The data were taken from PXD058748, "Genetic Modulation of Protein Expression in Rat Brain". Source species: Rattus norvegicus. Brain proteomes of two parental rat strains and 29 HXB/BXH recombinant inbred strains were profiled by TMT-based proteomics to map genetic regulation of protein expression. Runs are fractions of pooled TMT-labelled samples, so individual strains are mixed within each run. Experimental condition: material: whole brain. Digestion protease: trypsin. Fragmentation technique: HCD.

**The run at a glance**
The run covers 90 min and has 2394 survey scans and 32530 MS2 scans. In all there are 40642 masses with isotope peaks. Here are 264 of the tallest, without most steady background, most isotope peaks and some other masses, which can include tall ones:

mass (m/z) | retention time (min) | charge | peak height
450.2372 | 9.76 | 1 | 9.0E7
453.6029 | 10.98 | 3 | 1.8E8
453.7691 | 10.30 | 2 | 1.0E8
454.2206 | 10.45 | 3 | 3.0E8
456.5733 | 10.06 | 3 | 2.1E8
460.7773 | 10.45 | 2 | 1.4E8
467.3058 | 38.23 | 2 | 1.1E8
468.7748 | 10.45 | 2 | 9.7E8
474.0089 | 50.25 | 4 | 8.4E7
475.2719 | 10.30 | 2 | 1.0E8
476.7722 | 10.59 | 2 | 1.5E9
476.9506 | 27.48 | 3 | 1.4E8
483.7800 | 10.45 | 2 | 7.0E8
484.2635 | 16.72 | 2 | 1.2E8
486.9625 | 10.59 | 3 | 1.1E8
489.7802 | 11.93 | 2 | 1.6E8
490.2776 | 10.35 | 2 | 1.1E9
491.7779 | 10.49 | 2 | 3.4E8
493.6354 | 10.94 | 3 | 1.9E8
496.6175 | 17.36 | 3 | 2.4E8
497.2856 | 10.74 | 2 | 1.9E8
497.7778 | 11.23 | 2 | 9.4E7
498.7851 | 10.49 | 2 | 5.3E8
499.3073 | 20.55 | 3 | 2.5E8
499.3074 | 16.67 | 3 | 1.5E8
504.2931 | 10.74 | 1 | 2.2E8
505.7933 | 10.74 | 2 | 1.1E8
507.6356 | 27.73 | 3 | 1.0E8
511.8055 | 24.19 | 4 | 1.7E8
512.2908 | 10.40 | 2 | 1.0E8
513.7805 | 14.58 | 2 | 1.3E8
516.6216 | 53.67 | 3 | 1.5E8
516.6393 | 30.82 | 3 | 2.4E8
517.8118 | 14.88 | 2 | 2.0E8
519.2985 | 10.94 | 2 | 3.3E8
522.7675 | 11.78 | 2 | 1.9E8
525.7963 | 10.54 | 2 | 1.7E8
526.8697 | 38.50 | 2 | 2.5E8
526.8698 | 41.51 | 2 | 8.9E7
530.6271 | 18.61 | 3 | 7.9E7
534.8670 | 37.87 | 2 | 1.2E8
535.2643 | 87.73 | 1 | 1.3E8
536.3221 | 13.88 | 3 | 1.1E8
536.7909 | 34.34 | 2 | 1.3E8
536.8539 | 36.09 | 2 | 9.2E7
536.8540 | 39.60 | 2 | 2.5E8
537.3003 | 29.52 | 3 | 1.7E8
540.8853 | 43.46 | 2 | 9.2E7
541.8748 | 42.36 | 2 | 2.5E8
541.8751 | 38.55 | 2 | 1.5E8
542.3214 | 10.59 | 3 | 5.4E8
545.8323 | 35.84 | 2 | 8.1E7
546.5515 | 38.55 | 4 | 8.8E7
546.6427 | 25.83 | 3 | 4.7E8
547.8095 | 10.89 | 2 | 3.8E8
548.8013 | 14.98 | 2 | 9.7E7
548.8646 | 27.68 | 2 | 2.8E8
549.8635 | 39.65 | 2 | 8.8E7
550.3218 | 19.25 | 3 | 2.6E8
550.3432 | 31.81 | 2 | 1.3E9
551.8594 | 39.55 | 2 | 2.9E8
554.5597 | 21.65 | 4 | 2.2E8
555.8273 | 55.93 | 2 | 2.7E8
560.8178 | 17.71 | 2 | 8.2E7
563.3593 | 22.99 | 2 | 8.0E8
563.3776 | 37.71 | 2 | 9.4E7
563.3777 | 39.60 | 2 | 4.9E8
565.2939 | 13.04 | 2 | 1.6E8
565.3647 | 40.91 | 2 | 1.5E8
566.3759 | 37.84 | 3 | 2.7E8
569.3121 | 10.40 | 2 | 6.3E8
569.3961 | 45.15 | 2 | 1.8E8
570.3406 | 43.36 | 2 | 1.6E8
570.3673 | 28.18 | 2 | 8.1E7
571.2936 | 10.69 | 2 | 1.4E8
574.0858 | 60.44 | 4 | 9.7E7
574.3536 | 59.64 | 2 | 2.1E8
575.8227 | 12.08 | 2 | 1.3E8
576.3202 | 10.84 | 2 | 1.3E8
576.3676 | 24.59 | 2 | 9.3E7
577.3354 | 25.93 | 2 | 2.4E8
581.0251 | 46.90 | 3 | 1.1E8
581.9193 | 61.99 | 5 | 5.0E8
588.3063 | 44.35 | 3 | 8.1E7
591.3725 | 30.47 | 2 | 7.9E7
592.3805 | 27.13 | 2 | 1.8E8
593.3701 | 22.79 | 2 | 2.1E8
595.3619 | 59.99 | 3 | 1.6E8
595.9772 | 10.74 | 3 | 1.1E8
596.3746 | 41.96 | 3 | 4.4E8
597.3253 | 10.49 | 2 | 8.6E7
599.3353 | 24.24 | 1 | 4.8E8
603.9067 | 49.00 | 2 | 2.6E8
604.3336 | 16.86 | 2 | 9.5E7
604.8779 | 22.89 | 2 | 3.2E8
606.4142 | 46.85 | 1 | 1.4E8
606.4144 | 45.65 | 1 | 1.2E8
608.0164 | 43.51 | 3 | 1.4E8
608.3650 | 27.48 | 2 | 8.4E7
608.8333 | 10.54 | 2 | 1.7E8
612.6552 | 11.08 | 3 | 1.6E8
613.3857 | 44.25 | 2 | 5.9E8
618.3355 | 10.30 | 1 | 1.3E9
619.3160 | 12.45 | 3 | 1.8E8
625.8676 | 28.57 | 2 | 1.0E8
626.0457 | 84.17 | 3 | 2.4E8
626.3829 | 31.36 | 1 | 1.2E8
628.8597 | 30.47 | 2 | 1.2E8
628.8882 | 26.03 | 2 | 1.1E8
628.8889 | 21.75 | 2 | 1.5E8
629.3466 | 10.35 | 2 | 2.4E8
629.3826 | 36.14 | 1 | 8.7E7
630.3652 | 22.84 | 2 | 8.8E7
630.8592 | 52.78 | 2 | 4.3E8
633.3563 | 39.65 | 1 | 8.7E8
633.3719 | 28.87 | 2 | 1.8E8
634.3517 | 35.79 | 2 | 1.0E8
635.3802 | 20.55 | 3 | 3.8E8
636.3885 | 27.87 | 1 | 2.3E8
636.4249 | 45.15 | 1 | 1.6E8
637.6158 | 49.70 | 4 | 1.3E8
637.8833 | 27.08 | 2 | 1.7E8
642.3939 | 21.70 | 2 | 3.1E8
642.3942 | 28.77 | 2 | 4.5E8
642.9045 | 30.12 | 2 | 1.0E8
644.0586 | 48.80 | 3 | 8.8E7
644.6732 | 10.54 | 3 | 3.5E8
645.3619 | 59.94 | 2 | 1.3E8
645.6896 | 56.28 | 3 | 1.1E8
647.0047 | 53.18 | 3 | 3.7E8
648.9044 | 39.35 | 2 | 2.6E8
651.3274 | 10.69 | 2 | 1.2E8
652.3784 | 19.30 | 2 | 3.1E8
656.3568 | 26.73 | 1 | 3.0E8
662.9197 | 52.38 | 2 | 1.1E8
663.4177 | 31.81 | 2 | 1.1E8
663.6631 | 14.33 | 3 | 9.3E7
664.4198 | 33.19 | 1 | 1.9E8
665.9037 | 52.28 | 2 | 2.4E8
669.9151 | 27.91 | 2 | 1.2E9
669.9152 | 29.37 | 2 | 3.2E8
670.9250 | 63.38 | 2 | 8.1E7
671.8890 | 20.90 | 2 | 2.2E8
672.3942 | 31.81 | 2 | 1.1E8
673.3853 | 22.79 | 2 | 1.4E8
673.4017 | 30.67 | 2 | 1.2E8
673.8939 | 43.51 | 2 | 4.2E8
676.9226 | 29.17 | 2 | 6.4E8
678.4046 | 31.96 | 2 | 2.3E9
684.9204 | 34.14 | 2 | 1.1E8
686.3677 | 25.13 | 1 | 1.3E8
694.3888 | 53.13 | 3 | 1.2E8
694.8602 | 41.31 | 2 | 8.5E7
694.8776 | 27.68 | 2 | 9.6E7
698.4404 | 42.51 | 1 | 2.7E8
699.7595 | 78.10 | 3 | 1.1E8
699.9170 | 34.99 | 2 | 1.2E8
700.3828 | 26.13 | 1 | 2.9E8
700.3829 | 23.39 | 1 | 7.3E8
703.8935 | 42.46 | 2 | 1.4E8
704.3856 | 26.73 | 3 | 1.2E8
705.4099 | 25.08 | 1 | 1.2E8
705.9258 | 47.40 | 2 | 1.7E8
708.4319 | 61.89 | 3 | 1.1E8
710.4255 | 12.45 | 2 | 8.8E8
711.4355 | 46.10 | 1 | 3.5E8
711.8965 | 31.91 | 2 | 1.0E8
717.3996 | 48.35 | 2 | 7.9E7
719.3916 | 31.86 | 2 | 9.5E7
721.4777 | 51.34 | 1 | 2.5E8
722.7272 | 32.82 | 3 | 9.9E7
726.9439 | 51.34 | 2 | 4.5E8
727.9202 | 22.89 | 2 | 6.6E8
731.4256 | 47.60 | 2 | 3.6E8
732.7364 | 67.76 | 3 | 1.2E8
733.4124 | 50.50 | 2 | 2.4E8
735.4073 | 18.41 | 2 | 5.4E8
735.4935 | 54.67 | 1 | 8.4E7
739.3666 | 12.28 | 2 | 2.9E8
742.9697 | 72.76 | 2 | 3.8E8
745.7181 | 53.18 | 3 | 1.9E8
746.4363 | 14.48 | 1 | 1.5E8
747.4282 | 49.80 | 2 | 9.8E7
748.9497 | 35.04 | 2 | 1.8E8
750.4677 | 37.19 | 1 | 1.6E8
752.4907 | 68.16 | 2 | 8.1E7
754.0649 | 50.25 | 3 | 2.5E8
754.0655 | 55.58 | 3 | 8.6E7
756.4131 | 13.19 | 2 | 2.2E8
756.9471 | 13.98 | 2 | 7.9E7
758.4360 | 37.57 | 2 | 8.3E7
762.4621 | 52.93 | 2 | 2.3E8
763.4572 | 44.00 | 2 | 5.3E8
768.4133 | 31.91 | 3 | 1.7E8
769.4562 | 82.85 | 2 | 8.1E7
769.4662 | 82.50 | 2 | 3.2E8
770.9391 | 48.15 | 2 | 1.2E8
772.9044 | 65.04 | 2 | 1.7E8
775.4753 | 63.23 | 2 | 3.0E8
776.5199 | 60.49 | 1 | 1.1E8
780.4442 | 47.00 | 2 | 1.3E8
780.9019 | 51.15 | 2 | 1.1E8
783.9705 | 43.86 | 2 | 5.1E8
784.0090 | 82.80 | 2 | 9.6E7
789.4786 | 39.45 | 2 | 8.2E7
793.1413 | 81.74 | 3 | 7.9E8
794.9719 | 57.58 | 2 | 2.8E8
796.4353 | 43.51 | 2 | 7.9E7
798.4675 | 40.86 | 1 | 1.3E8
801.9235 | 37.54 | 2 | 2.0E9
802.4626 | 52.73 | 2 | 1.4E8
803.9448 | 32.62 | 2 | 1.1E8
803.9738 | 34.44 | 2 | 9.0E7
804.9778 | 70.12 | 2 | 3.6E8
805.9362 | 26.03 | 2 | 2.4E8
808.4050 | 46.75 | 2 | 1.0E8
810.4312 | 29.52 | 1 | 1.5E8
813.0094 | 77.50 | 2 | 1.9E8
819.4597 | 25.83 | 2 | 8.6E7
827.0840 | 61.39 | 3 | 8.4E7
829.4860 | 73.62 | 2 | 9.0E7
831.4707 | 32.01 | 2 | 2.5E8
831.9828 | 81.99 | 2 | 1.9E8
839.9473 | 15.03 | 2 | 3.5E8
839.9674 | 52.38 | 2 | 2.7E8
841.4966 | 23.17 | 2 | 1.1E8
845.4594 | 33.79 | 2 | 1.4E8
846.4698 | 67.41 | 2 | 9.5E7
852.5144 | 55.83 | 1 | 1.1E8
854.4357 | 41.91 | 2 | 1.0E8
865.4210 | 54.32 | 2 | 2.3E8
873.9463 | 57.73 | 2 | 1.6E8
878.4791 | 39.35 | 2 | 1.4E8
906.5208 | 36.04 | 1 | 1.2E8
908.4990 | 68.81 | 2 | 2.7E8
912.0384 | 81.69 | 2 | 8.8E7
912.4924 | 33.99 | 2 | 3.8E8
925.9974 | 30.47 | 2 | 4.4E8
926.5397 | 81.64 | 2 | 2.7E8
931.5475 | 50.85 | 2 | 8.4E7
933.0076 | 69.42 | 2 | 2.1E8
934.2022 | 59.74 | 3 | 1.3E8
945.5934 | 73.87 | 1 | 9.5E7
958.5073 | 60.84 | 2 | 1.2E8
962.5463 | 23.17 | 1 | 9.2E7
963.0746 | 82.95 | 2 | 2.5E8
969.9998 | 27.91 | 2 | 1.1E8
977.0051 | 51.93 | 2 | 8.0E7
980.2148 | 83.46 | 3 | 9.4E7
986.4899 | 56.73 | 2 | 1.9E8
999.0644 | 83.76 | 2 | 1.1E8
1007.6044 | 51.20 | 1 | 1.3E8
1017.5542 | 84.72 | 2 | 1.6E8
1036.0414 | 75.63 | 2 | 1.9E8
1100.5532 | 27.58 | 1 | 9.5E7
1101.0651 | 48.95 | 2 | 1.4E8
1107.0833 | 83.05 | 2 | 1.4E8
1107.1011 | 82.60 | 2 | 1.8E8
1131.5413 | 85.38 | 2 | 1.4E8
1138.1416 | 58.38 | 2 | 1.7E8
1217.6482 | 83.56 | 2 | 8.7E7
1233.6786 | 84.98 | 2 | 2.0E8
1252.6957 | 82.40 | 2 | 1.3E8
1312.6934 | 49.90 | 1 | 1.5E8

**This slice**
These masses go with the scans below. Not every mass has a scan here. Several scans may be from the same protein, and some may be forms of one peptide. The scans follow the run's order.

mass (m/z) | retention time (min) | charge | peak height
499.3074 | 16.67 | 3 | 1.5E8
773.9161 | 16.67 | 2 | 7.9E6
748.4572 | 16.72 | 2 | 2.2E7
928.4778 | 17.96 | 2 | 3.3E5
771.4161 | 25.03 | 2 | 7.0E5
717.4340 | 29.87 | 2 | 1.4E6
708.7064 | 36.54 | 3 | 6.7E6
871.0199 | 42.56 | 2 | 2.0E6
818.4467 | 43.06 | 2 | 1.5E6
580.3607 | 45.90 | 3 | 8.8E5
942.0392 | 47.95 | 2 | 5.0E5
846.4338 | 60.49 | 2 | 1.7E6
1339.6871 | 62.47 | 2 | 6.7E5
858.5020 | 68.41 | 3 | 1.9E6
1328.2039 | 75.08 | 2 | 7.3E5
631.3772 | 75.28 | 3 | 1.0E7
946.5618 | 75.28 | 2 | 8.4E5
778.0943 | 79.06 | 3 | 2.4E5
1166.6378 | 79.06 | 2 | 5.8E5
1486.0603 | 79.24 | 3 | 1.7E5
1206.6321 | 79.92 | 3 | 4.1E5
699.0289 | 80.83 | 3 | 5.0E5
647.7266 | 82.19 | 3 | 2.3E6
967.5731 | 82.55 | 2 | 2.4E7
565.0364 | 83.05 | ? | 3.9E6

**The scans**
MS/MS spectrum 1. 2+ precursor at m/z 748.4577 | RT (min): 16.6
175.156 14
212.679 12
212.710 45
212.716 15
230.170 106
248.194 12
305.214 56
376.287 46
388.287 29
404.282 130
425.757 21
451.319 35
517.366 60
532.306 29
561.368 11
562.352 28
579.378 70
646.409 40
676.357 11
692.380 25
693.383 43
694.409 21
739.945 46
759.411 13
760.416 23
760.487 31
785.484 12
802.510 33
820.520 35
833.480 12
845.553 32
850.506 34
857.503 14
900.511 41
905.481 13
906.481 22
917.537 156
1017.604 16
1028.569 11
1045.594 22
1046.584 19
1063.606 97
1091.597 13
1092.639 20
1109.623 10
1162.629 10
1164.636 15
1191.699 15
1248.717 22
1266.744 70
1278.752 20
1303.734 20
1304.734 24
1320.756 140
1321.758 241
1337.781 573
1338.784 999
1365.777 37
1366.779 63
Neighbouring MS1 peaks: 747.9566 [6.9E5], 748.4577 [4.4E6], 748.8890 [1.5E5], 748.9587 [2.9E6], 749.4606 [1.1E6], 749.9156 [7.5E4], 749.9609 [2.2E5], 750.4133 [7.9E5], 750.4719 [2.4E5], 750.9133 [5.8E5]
Fragment ions: {"y1": 451.319, "y2": 579.378, "y3": 694.409, "y4": 850.506, "y4 2+": 425.757, "y6": 1092.639, "b1": 404.282, "b2": 517.366, "b3": 646.409, "b4": 802.510, "b5": 917.537, "b6": 1045.594, "y2-H2O": 561.368, "y2-NH3": 562.352, "y4-NH3": 833.480, "b4-NH3": 785.484, "b5-NH3": 900.511, "b6-NH3": 1028.569, "a1": 376.287, "a6": 1017.604, "p-NH3 2+": 739.945, "tag ion": 305.214}
Putative peptide: [TMTpro]-VLERDQK[TMTpro] - confident

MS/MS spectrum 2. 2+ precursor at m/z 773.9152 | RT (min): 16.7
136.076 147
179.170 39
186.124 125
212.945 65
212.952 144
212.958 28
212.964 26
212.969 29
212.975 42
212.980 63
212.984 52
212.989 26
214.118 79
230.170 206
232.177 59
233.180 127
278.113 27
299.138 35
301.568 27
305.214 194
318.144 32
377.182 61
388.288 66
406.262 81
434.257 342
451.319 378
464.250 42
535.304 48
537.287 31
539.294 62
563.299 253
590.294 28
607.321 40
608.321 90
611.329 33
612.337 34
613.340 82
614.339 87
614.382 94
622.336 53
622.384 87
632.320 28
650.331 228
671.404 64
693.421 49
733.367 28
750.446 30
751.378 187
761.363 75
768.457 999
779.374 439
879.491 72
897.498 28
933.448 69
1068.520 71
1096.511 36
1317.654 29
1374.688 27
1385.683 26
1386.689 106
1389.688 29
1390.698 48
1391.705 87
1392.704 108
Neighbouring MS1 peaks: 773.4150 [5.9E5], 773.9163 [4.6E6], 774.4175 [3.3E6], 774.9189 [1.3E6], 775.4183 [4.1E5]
Fragment ions: {"y1": 451.319, "y2": 614.382, "y3": 671.404, "y4": 768.457, "y5": 897.498, "b1": 434.257, "b2": 563.299, "b3": 650.331, "b4": 779.374, "b6": 933.448, "b7": 1096.511, "y4-H2O": 750.446, "y5-H2O": 879.491, "b3-H2O": 632.320, "b4-H2O": 761.363, "a1": 406.262, "a2": 535.304, "a3": 622.336, "a4": 751.378, "a7": 1068.520, "int(PGY)": 318.144, "immonium Y": 136.076, "tag ion": 305.214}
Putative peptide: [TMTpro]-EESEPGYK[TMTpro] - confident

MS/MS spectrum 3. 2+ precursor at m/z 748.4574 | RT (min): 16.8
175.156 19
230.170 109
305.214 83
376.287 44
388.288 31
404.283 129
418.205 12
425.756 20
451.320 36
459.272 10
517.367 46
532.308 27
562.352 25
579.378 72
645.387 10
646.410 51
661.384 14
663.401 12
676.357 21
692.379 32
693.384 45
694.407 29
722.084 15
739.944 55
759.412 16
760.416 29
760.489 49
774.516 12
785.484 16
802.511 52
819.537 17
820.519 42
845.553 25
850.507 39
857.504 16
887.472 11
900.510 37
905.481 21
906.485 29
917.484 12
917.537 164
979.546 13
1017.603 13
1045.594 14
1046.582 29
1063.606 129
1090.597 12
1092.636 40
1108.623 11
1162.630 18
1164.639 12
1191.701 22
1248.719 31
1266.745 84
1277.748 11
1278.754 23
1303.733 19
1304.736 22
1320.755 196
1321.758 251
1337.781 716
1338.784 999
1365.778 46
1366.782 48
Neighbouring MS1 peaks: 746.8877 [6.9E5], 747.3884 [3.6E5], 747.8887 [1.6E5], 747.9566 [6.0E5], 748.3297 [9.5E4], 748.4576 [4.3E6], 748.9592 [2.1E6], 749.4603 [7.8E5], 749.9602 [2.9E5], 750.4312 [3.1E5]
Same precursor as scan 1 and at about the same time. Shared peaks include scan 1's b5, b6, y1, y2, y3, y4, y4 2+ and y6.
Fragment ions: {"y1": 451.320, "y2": 579.378, "y3": 694.407, "y4": 850.507, "y4 2+": 425.756, "y5": 979.546, "y6": 1092.636, "b1": 404.283, "b2": 517.367, "b3": 646.410, "b4": 802.511, "b5": 917.537, "b5 2+": 459.272, "b6": 1045.594, "y2-NH3": 562.352, "b4-NH3": 785.484, "b5-NH3": 900.510, "a1": 376.287, "a4": 774.516, "a6": 1017.603, "p-NH3 2+": 739.944, "tag ion": 305.214}
Putative peptide: [TMTpro]-VLERDQK[TMTpro] - confident

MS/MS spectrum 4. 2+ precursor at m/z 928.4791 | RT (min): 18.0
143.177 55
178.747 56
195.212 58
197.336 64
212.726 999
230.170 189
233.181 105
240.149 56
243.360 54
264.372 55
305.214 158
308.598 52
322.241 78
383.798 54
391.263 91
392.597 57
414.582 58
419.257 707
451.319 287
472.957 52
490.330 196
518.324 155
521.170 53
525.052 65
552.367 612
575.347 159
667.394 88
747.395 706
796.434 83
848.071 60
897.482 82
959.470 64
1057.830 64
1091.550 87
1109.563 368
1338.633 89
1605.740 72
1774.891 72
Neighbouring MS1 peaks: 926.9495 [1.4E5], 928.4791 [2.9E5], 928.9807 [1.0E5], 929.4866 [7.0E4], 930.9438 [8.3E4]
Fragment ions: {"y1": 451.319, "y2": 552.367, "y3": 667.394, "y4": 796.434, "y5": 897.482, "y7": 1109.563, "y10": 1338.633, "b1": 419.257, "b2": 518.324, "b3": 575.347, "b5": 747.395, "b7": 959.470, "y7-H2O": 1091.550, "a1": 391.263, "a2": 490.330, "tag ion": 305.214}
Putative peptide: [TMTpro]-NVGGDPDTEDTK[TMTpro] - confident

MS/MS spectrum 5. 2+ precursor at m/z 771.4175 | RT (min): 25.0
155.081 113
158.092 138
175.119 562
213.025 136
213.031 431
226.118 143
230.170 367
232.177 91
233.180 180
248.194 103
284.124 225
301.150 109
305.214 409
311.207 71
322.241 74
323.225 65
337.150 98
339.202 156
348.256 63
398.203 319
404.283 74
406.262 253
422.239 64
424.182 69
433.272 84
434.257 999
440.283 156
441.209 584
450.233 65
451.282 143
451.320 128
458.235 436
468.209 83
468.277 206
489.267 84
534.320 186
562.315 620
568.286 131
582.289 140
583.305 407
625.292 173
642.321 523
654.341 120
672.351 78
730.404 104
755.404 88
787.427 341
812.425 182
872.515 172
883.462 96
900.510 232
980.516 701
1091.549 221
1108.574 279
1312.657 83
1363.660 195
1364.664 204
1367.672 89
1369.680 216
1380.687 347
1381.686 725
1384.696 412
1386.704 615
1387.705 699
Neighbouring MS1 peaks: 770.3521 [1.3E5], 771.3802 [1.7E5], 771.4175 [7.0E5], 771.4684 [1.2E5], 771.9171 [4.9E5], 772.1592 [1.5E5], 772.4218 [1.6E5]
Fragment ions: {"y1": 175.119, "y4": 458.235, "y6": 642.321, "y7": 755.404, "y8": 812.425, "y9": 883.462, "y10": 980.516, "y11": 1108.574, "b1": 434.257, "b2": 562.315, "b4": 730.404, "b5": 787.427, "b6": 900.510, "y1-NH3": 158.092, "y4-NH3": 441.209, "y6-NH3": 625.292, "y8-NH3 2+": 398.203, "y11-NH3": 1091.549, "a1": 406.262, "a2": 534.320, "a6": 872.515, "int(PG)": 155.081, "int(QP)": 226.118, "int(PGE)": 284.124, "int(PAGL)": 339.202, "int(PSPGE)": 468.209, "tag ion": 305.214}
Putative peptide: [TMTpro]-EQPAGLPSPGER - confident

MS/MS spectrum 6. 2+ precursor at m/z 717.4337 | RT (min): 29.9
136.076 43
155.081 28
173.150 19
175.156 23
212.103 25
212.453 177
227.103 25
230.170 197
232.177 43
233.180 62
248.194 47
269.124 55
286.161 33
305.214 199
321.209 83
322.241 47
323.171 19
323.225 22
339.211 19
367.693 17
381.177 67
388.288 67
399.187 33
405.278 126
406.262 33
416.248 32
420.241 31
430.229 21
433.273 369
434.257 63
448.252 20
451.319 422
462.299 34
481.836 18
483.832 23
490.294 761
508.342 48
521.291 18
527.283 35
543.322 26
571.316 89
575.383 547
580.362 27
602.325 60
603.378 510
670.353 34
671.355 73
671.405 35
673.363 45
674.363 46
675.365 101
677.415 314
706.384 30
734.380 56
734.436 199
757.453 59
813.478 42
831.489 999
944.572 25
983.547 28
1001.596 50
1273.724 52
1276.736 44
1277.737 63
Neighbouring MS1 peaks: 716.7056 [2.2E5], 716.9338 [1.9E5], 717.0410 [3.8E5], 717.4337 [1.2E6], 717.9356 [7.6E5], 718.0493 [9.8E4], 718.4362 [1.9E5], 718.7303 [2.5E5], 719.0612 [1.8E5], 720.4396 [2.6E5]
Fragment ions: {"y1": 451.319, "y2": 580.362, "y3": 677.415, "y4": 734.436, "y5": 831.489, "y5 2+": 416.248, "y6": 944.572, "y7": 1001.596, "b1": 433.273, "b2": 490.294, "b3": 603.378, "b5": 757.453, "b7": 983.547, "y5-H2O": 813.478, "a1": 405.278, "a2": 462.299, "a3": 575.383, "int(PG)": 155.081, "int(PE)": 227.103, "int(PGPE)": 381.177, "tag ion": 305.214}
Putative peptide: [TMTpro]-QGLPGPEK[TMTpro] - confident

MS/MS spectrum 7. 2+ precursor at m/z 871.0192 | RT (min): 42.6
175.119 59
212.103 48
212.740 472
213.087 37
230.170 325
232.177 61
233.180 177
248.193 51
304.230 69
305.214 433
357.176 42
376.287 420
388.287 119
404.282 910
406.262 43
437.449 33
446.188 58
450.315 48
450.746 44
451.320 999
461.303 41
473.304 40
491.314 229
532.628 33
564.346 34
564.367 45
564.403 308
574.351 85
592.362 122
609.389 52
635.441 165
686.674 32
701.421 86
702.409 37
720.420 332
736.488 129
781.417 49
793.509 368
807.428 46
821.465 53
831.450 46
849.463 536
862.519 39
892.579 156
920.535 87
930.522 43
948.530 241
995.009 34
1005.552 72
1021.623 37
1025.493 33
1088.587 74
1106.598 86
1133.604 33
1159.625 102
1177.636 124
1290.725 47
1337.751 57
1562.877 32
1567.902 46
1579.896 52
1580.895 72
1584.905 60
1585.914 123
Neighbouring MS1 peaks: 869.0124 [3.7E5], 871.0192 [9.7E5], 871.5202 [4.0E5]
Fragment ions: {"y1": 451.320, "y2": 564.403, "y3": 635.441, "y4": 736.488, "y5": 793.509, "y6": 892.579, "y7": 1021.623, "y10": 1337.751, "b1": 404.282, "b2": 491.314, "b3": 592.362, "b4": 720.420, "b5": 849.463, "b6": 948.530, "b7": 1005.552, "b8": 1106.598, "b9": 1177.636, "b10": 1290.725, "b2-H2O": 473.304, "b3-H2O": 574.351, "b4-H2O": 702.409, "b5-H2O": 831.450, "b6-H2O": 930.522, "b8-H2O": 1088.587, "b9-H2O": 1159.625, "a1": 376.287, "a3": 564.367, "a5": 821.465, "a6": 920.535, "int(QEV)": 357.176, "int(STQE)": 446.188, "tag ion": 305.214}
Putative peptide: [TMTpro]-VSTQEVGTAIK[TMTpro] - confident

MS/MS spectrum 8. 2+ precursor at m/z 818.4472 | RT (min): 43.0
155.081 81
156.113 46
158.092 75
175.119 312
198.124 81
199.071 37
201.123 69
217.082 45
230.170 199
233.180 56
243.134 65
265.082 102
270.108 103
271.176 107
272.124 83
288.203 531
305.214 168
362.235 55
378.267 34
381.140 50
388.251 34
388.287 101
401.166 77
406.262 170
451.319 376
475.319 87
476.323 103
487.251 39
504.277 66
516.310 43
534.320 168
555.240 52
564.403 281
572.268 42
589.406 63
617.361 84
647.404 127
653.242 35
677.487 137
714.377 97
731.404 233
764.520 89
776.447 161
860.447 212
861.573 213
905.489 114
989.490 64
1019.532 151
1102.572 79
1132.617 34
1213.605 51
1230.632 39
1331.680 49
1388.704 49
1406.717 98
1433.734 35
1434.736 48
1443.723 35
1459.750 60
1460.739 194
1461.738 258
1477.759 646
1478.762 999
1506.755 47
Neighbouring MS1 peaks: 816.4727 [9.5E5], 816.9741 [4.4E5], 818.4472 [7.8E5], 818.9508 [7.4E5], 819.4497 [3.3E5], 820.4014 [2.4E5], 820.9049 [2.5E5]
Fragment ions: {"y1": 175.119, "y2": 288.203, "y4": 504.277, "y5": 617.361, "y6": 731.404, "y7": 860.447, "y8": 989.490, "y9": 1102.572, "y10": 1230.632, "b1": 406.262, "b2": 534.320, "b3": 647.404, "b4": 776.447, "b5": 905.489, "b6": 1019.532, "b7": 1132.617, "y1-NH3": 158.092, "y2-NH3": 271.176, "y4-NH3": 487.251, "y6-NH3": 714.377, "y10-NH3": 1213.605, "b2-H2O": 516.310, "a1": 378.267, "tag ion": 305.214}
Putative peptide: [TMTpro]-TQLEENISELR - confident

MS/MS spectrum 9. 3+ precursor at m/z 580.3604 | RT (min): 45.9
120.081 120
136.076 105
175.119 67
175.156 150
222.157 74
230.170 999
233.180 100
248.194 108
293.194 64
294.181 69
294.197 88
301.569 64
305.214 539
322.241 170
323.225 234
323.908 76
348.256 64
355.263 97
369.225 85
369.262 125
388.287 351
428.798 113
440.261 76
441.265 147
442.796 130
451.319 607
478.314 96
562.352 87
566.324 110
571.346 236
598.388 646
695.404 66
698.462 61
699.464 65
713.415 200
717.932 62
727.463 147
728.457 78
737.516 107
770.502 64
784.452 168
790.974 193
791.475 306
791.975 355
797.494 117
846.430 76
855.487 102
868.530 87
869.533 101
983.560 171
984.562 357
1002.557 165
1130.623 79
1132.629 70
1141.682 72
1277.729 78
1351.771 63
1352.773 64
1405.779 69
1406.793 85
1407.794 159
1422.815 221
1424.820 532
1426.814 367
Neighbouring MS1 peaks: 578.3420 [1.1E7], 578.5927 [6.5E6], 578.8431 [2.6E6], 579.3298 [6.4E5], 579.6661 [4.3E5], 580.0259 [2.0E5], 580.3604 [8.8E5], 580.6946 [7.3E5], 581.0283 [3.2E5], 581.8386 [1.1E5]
Fragment ions: {"y1": 451.319, "y2": 598.388, "y3": 713.415, "y4": 784.452, "y5": 855.487, "y6": 1002.557, "b1": 737.516, "b1 2+": 369.262, "b2 2+": 442.796, "b3 2+": 478.314, "b5": 1141.682, "b5 2+": 571.346, "y3-H2O": 695.404, "immonium F": 120.081, "tag ion": 305.214}
Putative peptide: [TMTpro]-K[TMTpro]FAADFK[TMTpro] - confident

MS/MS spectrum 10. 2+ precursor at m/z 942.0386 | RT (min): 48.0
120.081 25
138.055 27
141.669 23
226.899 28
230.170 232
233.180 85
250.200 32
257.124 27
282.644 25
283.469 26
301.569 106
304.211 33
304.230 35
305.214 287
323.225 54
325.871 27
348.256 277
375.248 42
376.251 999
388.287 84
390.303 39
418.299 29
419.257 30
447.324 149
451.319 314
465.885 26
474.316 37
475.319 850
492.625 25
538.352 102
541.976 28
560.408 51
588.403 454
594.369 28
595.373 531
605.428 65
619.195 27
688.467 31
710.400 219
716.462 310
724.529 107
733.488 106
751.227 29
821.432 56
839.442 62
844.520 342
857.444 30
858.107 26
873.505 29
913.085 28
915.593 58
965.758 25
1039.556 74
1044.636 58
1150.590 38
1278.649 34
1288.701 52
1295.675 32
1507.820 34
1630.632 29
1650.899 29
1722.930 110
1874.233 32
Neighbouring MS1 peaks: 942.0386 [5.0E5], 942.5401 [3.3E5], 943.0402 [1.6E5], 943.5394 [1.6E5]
Fragment ions: {"y1": 451.319, "y2": 538.352, "y3": 595.373, "y4": 710.400, "y5": 839.442, "y7": 1039.556, "y9": 1295.675, "y11": 1507.820, "b1": 376.251, "b2": 475.319, "b3": 588.403, "b4": 716.462, "b5": 844.520, "b7": 1044.636, "b9": 1288.701, "y5-H2O": 821.432, "y8-NH3": 1150.590, "y9-NH3": 1278.649, "a1": 348.256, "a2": 447.324, "a3": 560.408, "a4": 688.467, "int(QQ)": 257.124, "tag ion": 305.214}
Putative peptide: [TMTpro]-AVLQQVTEDGSK[TMTpro] - confident

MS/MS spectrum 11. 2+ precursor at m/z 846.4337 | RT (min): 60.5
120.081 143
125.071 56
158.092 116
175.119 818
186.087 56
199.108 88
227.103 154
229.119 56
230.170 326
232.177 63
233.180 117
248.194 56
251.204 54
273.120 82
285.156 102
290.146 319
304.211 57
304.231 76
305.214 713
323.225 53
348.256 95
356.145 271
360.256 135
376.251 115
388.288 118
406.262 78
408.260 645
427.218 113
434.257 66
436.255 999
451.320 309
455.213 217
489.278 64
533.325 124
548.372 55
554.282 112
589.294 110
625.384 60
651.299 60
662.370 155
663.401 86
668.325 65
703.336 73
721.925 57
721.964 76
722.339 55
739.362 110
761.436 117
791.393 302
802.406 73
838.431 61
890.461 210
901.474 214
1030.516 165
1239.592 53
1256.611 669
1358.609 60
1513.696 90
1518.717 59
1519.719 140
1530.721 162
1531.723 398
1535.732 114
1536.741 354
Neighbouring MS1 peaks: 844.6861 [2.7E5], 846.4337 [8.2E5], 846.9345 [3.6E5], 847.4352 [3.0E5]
Fragment ions: {"y1": 175.119, "y2": 290.146, "y5": 589.294, "y6": 703.336, "y7": 802.406, "y8": 901.474, "y9": 1030.516, "y11": 1256.611, "b1": 436.255, "b4": 791.393, "b5": 890.461, "y1-NH3": 158.092, "y2-NH3": 273.120, "y11-NH3": 1239.592, "a1": 408.260, "int(NA)": 186.087, "int(PE-CO)": 199.108, "int(PE)": 227.103, "int(EV)": 229.119, "int(VNA)": 285.156, "int(PEE)": 356.145, "int(PEEV)": 455.213, "int(PEEVV)": 554.282, "int(PEEVVN)": 668.325, "tag ion": 305.214}
Putative peptide: [TMTpro]-MPEEVVNAVEDR - confident

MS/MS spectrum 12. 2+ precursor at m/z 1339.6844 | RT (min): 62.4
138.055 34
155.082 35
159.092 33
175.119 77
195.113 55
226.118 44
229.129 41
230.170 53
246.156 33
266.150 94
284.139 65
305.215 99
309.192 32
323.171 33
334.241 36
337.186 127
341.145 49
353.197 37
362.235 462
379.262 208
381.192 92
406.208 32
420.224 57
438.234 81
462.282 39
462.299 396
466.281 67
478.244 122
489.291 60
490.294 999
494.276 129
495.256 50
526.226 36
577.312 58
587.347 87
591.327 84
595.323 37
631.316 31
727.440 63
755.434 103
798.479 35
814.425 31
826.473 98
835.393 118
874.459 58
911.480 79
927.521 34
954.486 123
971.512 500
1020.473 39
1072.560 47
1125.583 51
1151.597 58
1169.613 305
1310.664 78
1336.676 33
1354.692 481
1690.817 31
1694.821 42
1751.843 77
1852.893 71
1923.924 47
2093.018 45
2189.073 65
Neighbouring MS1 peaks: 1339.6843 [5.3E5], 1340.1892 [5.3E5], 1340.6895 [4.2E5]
Fragment ions: {"y1": 175.119, "y2": 246.156, "y4": 478.244, "y5": 591.327, "y7": 874.459, "y8": 971.512, "y9": 1072.560, "y10": 1169.613, "y12": 1354.692, "y16": 1694.821, "y17": 1751.843, "y18": 1852.893, "y19": 1923.924, "y22": 2189.073, "b1": 362.235, "b2": 490.294, "b3": 587.347, "b5": 755.434, "b6": 826.473, "b7": 927.521, "y2-NH3": 229.129, "y8-NH3": 954.486, "y10-H2O": 1151.597, "y12-H2O": 1336.676, "a1": 334.241, "a2": 462.299, "a5": 727.440, "a6": 798.479, "int(GP)": 155.082, "int(PP)": 195.113, "int(QP)": 226.118, "int(PPA)": 266.150, "int(PW)": 284.139, "int(QPP)": 323.171, "int(PPAA)": 337.186, "int(PGAD)": 341.145, "int(PPW)": 381.192, "int(PPAAT)": 438.234, "int(PPWI)": 494.276, "int(PPAATG)": 495.256, "int(PGADGQ)": 526.226, "int(PPWIT)": 595.323, "immonium W": 159.092, "tag ion": 305.215}
Putative peptide: [TMTpro]-GQPPAATGPGADGQPTPPWITMAR - confident

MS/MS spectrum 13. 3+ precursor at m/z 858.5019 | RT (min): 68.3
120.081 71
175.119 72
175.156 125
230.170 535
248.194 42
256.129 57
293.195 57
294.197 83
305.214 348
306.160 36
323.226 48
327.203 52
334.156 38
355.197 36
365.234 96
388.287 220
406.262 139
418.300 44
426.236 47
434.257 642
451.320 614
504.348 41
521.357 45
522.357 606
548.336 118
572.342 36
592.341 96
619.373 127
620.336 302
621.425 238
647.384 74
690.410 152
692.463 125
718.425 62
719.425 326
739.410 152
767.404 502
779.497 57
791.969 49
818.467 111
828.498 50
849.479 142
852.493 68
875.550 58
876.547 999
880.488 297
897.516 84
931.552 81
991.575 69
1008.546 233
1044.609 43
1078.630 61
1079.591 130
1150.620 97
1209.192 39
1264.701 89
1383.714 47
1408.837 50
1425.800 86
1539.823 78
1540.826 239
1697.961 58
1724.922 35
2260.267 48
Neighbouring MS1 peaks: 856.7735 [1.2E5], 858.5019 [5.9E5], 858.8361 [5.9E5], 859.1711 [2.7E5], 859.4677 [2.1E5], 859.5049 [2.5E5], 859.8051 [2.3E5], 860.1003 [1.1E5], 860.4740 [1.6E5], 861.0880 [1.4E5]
Fragment ions: {"y1": 451.320, "y2": 522.357, "y3": 621.425, "y4": 692.463, "y5": 779.497, "y6": 876.547, "y7": 991.575, "b1": 434.257, "b2": 620.336, "b3": 767.404, "b4": 880.488, "b5": 1008.546, "b6": 1079.591, "b7": 1150.620, "b8 2+": 791.969, "b9": 1697.961, "b9 2+": 849.479, "y2-H2O": 504.348, "a1": 406.262, "a2": 592.341, "a3": 739.410, "p-H2O 3+": 852.493, "int(PSA)": 256.129, "int(WF-CO)": 306.160, "int(WF)": 334.156, "int(PSAV)": 355.197, "int(PSAVA)": 426.236, "int(K[TMTpro]D)": 548.336, "int(AK[TMTpro]D)": 619.373, "int(AAK[TMTpro]D)": 690.410, "immonium F": 120.081, "tag ion": 305.214}
Putative peptide: [TMTpro]-EWFLQAAK[TMTpro]DPSAVAK[TMTpro] - confident

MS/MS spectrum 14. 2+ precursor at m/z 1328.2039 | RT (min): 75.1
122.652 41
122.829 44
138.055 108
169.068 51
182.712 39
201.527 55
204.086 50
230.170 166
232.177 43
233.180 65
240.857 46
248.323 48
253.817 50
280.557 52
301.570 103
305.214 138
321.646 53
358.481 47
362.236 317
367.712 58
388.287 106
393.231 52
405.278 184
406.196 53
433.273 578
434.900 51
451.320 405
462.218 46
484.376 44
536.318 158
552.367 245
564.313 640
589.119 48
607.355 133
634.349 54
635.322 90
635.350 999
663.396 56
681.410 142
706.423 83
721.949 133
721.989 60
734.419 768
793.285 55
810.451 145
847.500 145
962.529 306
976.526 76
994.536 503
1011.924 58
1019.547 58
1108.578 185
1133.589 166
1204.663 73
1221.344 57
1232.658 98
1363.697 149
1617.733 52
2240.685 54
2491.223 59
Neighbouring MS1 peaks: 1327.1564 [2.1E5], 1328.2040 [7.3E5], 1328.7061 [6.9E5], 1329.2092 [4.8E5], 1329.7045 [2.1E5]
Fragment ions: {"y1": 451.320, "y2": 552.367, "y3": 681.410, "y4": 810.451, "y6": 994.536, "y7": 1108.578, "b1": 362.236, "b2": 433.273, "b3": 564.313, "b4": 635.350, "b5": 734.419, "b6": 847.500, "b7": 962.529, "b8": 1019.547, "b9": 1133.589, "b10": 1232.658, "b11": 1363.697, "y3-H2O": 663.396, "y6-H2O": 976.526, "a2": 405.278, "a3": 536.318, "a4": 607.355, "a5": 706.423, "a10": 1204.663, "tag ion": 305.214}
Putative peptide: [TMTpro]-GAMAVIDGNVMAINPSEETK[TMTpro] - confident

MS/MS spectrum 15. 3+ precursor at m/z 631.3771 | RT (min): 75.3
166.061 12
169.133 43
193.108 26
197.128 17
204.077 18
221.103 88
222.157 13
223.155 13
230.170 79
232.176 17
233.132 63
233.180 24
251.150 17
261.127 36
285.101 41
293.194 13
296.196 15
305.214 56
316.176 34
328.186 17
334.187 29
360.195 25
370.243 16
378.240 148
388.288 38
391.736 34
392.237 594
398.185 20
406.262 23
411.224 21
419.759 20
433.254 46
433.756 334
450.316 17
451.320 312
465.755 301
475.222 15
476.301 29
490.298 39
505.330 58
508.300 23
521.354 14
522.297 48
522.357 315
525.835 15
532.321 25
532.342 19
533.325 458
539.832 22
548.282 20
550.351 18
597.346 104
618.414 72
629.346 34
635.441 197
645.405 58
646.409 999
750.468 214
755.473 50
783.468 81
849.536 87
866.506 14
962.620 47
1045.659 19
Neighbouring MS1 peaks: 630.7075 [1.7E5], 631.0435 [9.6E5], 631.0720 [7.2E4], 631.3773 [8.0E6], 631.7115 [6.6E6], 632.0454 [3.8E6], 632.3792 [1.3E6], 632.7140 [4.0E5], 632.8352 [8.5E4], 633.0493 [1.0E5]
Fragment ions: {"y1": 451.320, "y2": 522.357, "y3": 635.441, "y4": 750.468, "y5": 849.536, "y6": 962.620, "b2": 533.325, "b3": 646.409, "b4": 783.468, "b4 2+": 392.237, "b5 2+": 465.755, "b6 2+": 522.297, "b8 2+": 629.346, "y7-CH4SO": 1045.659, "b5-CH4SO": 866.506, "a1": 406.262, "a2": 505.330, "a3": 618.414, "a4": 755.473, "int(LH-CO)": 223.155, "int(M[Oxidation]L-CO)": 233.132, "int(LH)": 251.150, "int(M[Oxidation]L)": 261.127, "int(HM[Oxidation])": 285.101, "int(LVD)": 328.186, "int(M[Oxidation]LV)": 360.195, "int(LHM[Oxidation])": 398.185, "int(M[Oxidation]LVD)": 475.222, "tag ion": 305.214}
Putative peptide: [TMTpro]-EVLHM[Oxidation]LVDLAK[TMTpro] - confident

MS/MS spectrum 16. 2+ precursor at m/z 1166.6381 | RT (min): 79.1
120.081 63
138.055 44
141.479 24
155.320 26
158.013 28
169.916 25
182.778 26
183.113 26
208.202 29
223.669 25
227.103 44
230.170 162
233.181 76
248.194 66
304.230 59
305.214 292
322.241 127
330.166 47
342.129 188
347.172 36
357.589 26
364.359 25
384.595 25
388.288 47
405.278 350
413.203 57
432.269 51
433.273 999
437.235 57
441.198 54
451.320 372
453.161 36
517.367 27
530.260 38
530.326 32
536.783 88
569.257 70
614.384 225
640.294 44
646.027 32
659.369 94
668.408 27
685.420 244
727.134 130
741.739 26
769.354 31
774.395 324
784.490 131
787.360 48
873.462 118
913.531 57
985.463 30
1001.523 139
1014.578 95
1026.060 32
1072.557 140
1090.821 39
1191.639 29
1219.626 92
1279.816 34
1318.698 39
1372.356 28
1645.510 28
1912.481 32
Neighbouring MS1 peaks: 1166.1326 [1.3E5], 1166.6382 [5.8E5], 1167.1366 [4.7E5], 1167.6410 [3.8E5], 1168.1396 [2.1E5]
Fragment ions: {"y1": 451.320, "y2": 614.384, "y3": 685.420, "y4": 784.490, "y5": 913.531, "y6": 1014.578, "b1": 433.273, "b2": 530.326, "b3": 659.369, "b4": 774.395, "b5": 873.462, "b6": 1001.523, "b7": 1072.557, "b8": 1219.626, "b9": 1318.698, "a1": 405.278, "a8": 1191.639, "int(PE)": 227.103, "int(VTE)": 330.166, "int(PED)": 342.129, "int(QAF)": 347.172, "int(PEDV)": 441.198, "int(PEDVQ)": 569.257, "int(PEDVQA)": 640.294, "immonium F": 120.081, "tag ion": 305.214}
Putative peptide: [TMTpro]-QPEDVQAFVTEVAYK[TMTpro] - confident

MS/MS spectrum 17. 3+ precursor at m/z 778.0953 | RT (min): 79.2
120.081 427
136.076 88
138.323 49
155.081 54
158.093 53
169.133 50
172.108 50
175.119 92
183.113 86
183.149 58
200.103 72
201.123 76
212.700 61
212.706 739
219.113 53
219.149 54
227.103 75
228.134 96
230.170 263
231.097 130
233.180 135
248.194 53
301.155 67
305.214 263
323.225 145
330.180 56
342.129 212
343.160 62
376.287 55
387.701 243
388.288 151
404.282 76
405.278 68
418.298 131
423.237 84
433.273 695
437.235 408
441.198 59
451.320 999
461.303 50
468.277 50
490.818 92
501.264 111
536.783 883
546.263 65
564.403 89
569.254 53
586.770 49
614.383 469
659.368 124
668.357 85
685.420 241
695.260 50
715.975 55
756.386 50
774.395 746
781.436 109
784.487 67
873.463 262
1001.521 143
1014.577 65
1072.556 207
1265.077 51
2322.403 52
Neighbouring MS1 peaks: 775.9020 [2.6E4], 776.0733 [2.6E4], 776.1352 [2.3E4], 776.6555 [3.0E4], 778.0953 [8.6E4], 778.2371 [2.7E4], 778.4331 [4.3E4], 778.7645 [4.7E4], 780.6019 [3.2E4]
The same neutral mass as scan 16, at another charge and at about the same time. Shared peaks include scan 16's b5, b6, b7, y1, y2, y3, y4 and y6.
Fragment ions: {"y1": 451.320, "y2": 614.383, "y3": 685.420, "y4": 784.487, "y6": 1014.577, "b1": 433.273, "b3": 659.368, "b4": 774.395, "b5": 873.463, "b6": 1001.521, "b7": 1072.556, "b4-H2O": 756.386, "a1": 405.278, "int(QA-CO)": 172.108, "int(VT-H2O)": 183.113, "int(QA)": 200.103, "int(VT)": 201.123, "int(AF)": 219.113, "int(PE)": 227.103, "int(VQ)": 228.134, "int(TE)": 231.097, "int(PED)": 342.129, "int(DVQ)": 343.160, "int(PEDV)": 441.198, "int(PEDVQ)": 569.254, "immonium F": 120.081, "immonium Y": 136.076, "tag ion": 305.214}
Putative peptide: [TMTpro]-QPEDVQAFVTEVAYK[TMTpro] - confident

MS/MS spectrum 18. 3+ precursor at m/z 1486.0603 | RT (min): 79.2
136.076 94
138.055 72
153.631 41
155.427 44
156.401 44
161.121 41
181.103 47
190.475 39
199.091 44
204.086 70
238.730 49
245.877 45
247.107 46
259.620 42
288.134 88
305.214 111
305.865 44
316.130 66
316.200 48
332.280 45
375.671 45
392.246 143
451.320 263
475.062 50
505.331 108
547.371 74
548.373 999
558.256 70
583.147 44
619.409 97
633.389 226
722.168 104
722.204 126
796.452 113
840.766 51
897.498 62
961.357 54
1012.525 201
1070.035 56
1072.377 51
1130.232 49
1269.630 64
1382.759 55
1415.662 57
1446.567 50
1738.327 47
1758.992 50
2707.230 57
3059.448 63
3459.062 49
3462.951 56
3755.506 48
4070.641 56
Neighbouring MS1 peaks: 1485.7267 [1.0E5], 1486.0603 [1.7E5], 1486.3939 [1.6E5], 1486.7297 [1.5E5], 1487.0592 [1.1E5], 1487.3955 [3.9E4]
Fragment ions: {"y1": 451.320, "y2": 548.373, "y3": 619.409, "b1": 392.246, "b2": 505.331, "b3": 633.389, "b4": 796.452, "b5": 897.498, "b6": 1012.525, "b9": 1269.630, "b10-NH3": 1415.662, "immonium Y": 136.076, "tag ion": 305.214}
Putative peptide: [TMTpro]-SIQYTDAGEYIC[Carbamidomethyl]TASNTIGQDSQSM[Oxidation]YLEVQYAPK[TMTpro] - fairly confident

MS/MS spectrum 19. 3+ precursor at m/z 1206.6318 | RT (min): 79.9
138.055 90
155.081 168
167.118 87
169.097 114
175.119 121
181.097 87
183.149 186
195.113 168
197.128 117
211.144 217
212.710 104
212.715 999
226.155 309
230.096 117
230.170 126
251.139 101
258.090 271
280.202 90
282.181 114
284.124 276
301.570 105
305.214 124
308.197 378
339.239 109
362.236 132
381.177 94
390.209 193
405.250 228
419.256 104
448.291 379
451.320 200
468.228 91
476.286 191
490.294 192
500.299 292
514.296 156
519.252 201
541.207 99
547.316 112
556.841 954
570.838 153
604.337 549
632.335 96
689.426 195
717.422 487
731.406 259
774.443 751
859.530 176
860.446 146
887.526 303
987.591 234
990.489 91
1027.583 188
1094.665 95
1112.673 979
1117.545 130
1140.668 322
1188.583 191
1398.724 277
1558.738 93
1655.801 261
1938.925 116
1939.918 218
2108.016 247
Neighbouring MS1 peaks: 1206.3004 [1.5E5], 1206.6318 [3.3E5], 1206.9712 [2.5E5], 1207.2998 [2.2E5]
Fragment ions: {"y1": 175.119, "y3": 390.209, "y4": 519.252, "y5": 632.335, "y6": 731.406, "y7": 860.446, "y9": 1117.545, "y10": 1188.583, "y12": 1398.724, "y13": 1558.738, "y14": 1655.801, "y17": 1938.925, "b1": 362.236, "b2": 419.256, "b3": 490.294, "b4": 547.316, "b5": 604.337, "b6": 717.422, "b7": 774.443, "b8": 887.526, "b10-CH4SO": 1027.583, "b11-CH4SO": 1140.668, "a6": 689.426, "a8": 859.530, "int(LPA)": 282.181, "int(PGE)": 284.124, "int(LPP)": 308.197, "int(PGEP)": 381.177, "int(PPLP)": 405.250, "int(PC[Carbamidomethyl]PL)": 468.228, "int(PPLPA)": 476.286, "int(PGEPC[Carbamidomethyl])": 541.207, "tag ion": 305.214, "y17 isotope": 1939.918}
Putative peptide: [TMTpro]-GGAGGLGIM[Oxidation]GLPPLPAPGEPC[Carbamidomethyl]PLAQEEVIETNR - fairly confident

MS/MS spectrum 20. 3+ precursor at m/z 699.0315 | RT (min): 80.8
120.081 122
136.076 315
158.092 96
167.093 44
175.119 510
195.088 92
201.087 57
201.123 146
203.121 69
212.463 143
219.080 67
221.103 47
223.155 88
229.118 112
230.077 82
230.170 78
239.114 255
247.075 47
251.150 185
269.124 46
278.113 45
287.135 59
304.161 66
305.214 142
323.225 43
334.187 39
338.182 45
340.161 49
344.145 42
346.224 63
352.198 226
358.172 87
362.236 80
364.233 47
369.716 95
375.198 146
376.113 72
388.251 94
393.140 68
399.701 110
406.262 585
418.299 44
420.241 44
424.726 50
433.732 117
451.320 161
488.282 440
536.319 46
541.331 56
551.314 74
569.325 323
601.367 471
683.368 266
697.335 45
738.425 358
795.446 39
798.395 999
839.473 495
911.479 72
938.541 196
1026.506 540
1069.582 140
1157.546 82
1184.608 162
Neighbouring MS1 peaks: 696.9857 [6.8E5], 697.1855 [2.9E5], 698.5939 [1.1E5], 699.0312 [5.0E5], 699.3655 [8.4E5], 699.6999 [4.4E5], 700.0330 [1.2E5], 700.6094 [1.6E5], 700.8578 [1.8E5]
Fragment ions: {"y1": 175.119, "y2": 304.161, "y3": 375.198, "y4": 488.282, "y5": 601.367, "y6": 738.425, "y6 2+": 369.716, "y7": 839.473, "y7 2+": 420.241, "y8": 938.541, "y9": 1069.582, "y10": 1184.608, "b1": 406.262, "b2": 569.325, "b3": 683.368, "b4": 798.395, "b5": 911.479, "b6": 1026.506, "b7": 1157.546, "y1-NH3": 158.092, "y2-NH3": 287.135, "y3-NH3": 358.172, "b2-H2O": 551.314, "a2": 541.331, "int(AE)": 201.087, "int(VT)": 201.123, "int(DM-CO)": 219.080, "int(TH-H2O)": 221.103, "int(HL-CO)": 223.155, "int(DI)": 229.118, "int(ND)": 230.077, "int(TH)": 239.114, "int(DM)": 247.075, "int(HL)": 251.150, "int(YN)": 278.113, "int(THL-H2O)": 334.187, "int(VTH)": 338.182, "int(DID)": 344.145, "int(THL)": 352.198, "int(HLL)": 364.233, "int(YND)": 393.140, "immonium Y": 136.076, "tag ion": 305.214}
Putative peptide: [TMTpro]-TYNDIDMVTHLLAER - confident

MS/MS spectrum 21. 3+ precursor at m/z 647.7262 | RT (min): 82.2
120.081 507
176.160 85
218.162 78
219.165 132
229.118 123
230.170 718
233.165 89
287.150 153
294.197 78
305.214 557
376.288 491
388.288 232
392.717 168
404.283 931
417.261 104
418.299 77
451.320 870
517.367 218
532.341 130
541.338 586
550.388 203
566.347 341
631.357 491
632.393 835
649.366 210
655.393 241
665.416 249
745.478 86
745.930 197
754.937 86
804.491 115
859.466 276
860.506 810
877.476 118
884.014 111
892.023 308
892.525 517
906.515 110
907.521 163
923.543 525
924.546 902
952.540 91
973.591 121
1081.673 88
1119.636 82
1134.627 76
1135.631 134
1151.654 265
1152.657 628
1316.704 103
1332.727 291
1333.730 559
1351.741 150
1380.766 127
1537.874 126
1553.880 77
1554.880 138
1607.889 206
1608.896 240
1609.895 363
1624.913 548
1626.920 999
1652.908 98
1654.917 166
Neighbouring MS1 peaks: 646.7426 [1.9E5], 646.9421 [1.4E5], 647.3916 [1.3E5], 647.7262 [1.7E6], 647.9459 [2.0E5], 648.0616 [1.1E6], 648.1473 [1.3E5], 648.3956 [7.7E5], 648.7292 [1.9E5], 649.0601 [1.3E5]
Fragment ions: {"y1": 451.320, "y2": 566.347, "y3": 665.416, "y6": 1081.673, "y6 2+": 541.338, "y8 2+": 655.393, "b1": 404.283, "b2": 517.367, "b3": 632.393, "b4": 745.478, "b5": 860.506, "b6": 973.591, "b10 2+": 745.930, "y4-NH3": 804.491, "a1": 376.288, "int(LFR)": 417.261, "immonium F": 120.081, "tag ion": 305.214}
Putative peptide: [TMTpro]-VLDLDLFRVDK[TMTpro] - confident

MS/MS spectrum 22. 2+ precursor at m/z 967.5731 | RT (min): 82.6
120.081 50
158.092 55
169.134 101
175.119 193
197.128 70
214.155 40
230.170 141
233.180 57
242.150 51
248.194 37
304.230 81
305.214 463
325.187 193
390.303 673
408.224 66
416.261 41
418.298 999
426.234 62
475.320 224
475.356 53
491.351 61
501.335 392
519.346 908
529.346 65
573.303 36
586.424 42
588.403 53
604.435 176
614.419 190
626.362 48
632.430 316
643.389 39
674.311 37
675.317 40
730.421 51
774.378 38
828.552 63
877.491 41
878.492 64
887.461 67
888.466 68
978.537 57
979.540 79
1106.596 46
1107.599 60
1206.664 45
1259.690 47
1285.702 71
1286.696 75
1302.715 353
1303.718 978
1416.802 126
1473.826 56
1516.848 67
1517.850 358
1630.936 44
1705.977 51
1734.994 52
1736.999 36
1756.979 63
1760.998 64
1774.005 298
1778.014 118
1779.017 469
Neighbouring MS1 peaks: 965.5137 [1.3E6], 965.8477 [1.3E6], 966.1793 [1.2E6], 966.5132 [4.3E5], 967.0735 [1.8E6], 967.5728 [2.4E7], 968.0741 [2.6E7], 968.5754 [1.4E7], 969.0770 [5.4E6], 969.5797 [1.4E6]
Fragment ions: {"y1": 175.119, "y3": 416.261, "y4": 529.346, "y5": 643.389, "y6": 730.421, "y7": 877.491, "y8": 978.537, "y9": 1106.596, "y11": 1302.715, "y13": 1516.848, "b1": 418.298, "b2": 519.346, "b3": 632.430, "b5": 828.552, "y1-NH3": 158.092, "y5-NH3": 626.362, "b2-H2O": 501.335, "b3-H2O": 614.419, "a1": 390.303, "a2": 491.351, "a3": 604.435, "int(PV-CO)": 169.134, "int(PV)": 197.128, "int(LQ-CO)": 214.155, "int(LQ)": 242.150, "int(PVQ)": 325.187, "int(PVQT)": 426.234, "int(PVQTF)": 573.303, "immonium F": 120.081, "tag ion": 305.214, "y9 isotope": 1107.599}
Putative peptide: [TMTpro]-ITIPVQTFSNLQIR - confident

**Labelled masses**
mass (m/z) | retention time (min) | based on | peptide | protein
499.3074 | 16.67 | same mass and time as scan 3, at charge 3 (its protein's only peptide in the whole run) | [TMTpro]-VLERDQK[TMTpro] | Vamp2 (or a close relative) (rests on one peptide)
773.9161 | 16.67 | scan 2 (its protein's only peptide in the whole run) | [TMTpro]-EESEPGYK[TMTpro] | Qars1 (rests on one peptide)
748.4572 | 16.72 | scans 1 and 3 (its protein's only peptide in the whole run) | [TMTpro]-VLERDQK[TMTpro] | Vamp2 (or a close relative) (rests on one peptide)
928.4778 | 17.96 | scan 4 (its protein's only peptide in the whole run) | [TMTpro]-NVGGDPDTEDTK[TMTpro] | Tasor (rests on one peptide)
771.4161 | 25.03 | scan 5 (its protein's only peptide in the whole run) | [TMTpro]-EQPAGLPSPGER | Ctdp1 (rests on one peptide)
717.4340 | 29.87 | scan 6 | [TMTpro]-QGLPGPEK[TMTpro] | Shank3
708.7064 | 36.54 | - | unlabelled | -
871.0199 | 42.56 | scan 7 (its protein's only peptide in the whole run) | [TMTpro]-VSTQEVGTAIK[TMTpro] | Terf2ip (rests on one peptide)
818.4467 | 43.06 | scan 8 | [TMTpro]-TQLEENISELR | Apoo
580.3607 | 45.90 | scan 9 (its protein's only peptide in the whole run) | [TMTpro]-K[TMTpro]FAADFK[TMTpro] | Inpp1 (rests on one peptide)
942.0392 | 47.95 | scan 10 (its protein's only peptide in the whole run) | [TMTpro]-AVLQQVTEDGSK[TMTpro] | Rars2 (rests on one peptide)
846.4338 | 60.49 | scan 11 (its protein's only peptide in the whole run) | [TMTpro]-MPEEVVNAVEDR | Rgma (rests on one peptide)
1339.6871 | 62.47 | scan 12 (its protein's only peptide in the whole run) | [TMTpro]-GQPPAATGPGADGQPTPPWITMAR | Cracdl (rests on one peptide)
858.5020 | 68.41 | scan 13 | [TMTpro]-EWFLQAAK[TMTpro]DPSAVAK[TMTpro] | Gpi
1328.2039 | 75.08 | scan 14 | [TMTpro]-GAMAVIDGNVMAINPSEETK[TMTpro] | Cluh
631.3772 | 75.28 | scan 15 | [TMTpro]-EVLHM[Oxidation]LVDLAK[TMTpro] | Gpi
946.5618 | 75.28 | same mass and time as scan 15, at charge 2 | [TMTpro]-EVLHM[Oxidation]LVDLAK[TMTpro] | Gpi
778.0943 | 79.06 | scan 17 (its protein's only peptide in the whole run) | [TMTpro]-QPEDVQAFVTEVAYK[TMTpro] | Gnpat (rests on one peptide)
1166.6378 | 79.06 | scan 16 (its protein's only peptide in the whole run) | [TMTpro]-QPEDVQAFVTEVAYK[TMTpro] | Gnpat (rests on one peptide)
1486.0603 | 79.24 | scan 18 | [TMTpro]-SIQYTDAGEYIC[Carbamidomethyl]TASNTIGQDSQSM[Oxidation]YLEVQYAPK[TMTpro] | Ncam1
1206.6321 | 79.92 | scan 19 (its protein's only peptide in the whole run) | [TMTpro]-GGAGGLGIM[Oxidation]GLPPLPAPGEPC[Carbamidomethyl]PLAQEEVIETNR | Kcnc3 (rests on one peptide)
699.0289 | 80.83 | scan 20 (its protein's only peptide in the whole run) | [TMTpro]-TYNDIDMVTHLLAER | Trak2 (rests on one peptide)
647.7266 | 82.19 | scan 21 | [TMTpro]-VLDLDLFRVDK[TMTpro] | Sars1
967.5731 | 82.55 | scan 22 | [TMTpro]-ITIPVQTFSNLQIR | Gfap
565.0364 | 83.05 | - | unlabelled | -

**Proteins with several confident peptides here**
- Scans 13 and 15: 2 peptides of Glucose-6-phosphate isomerase (Gpi, Q6P6V0). These scans cover residues 63-73 and 227-241 of its 558 residues.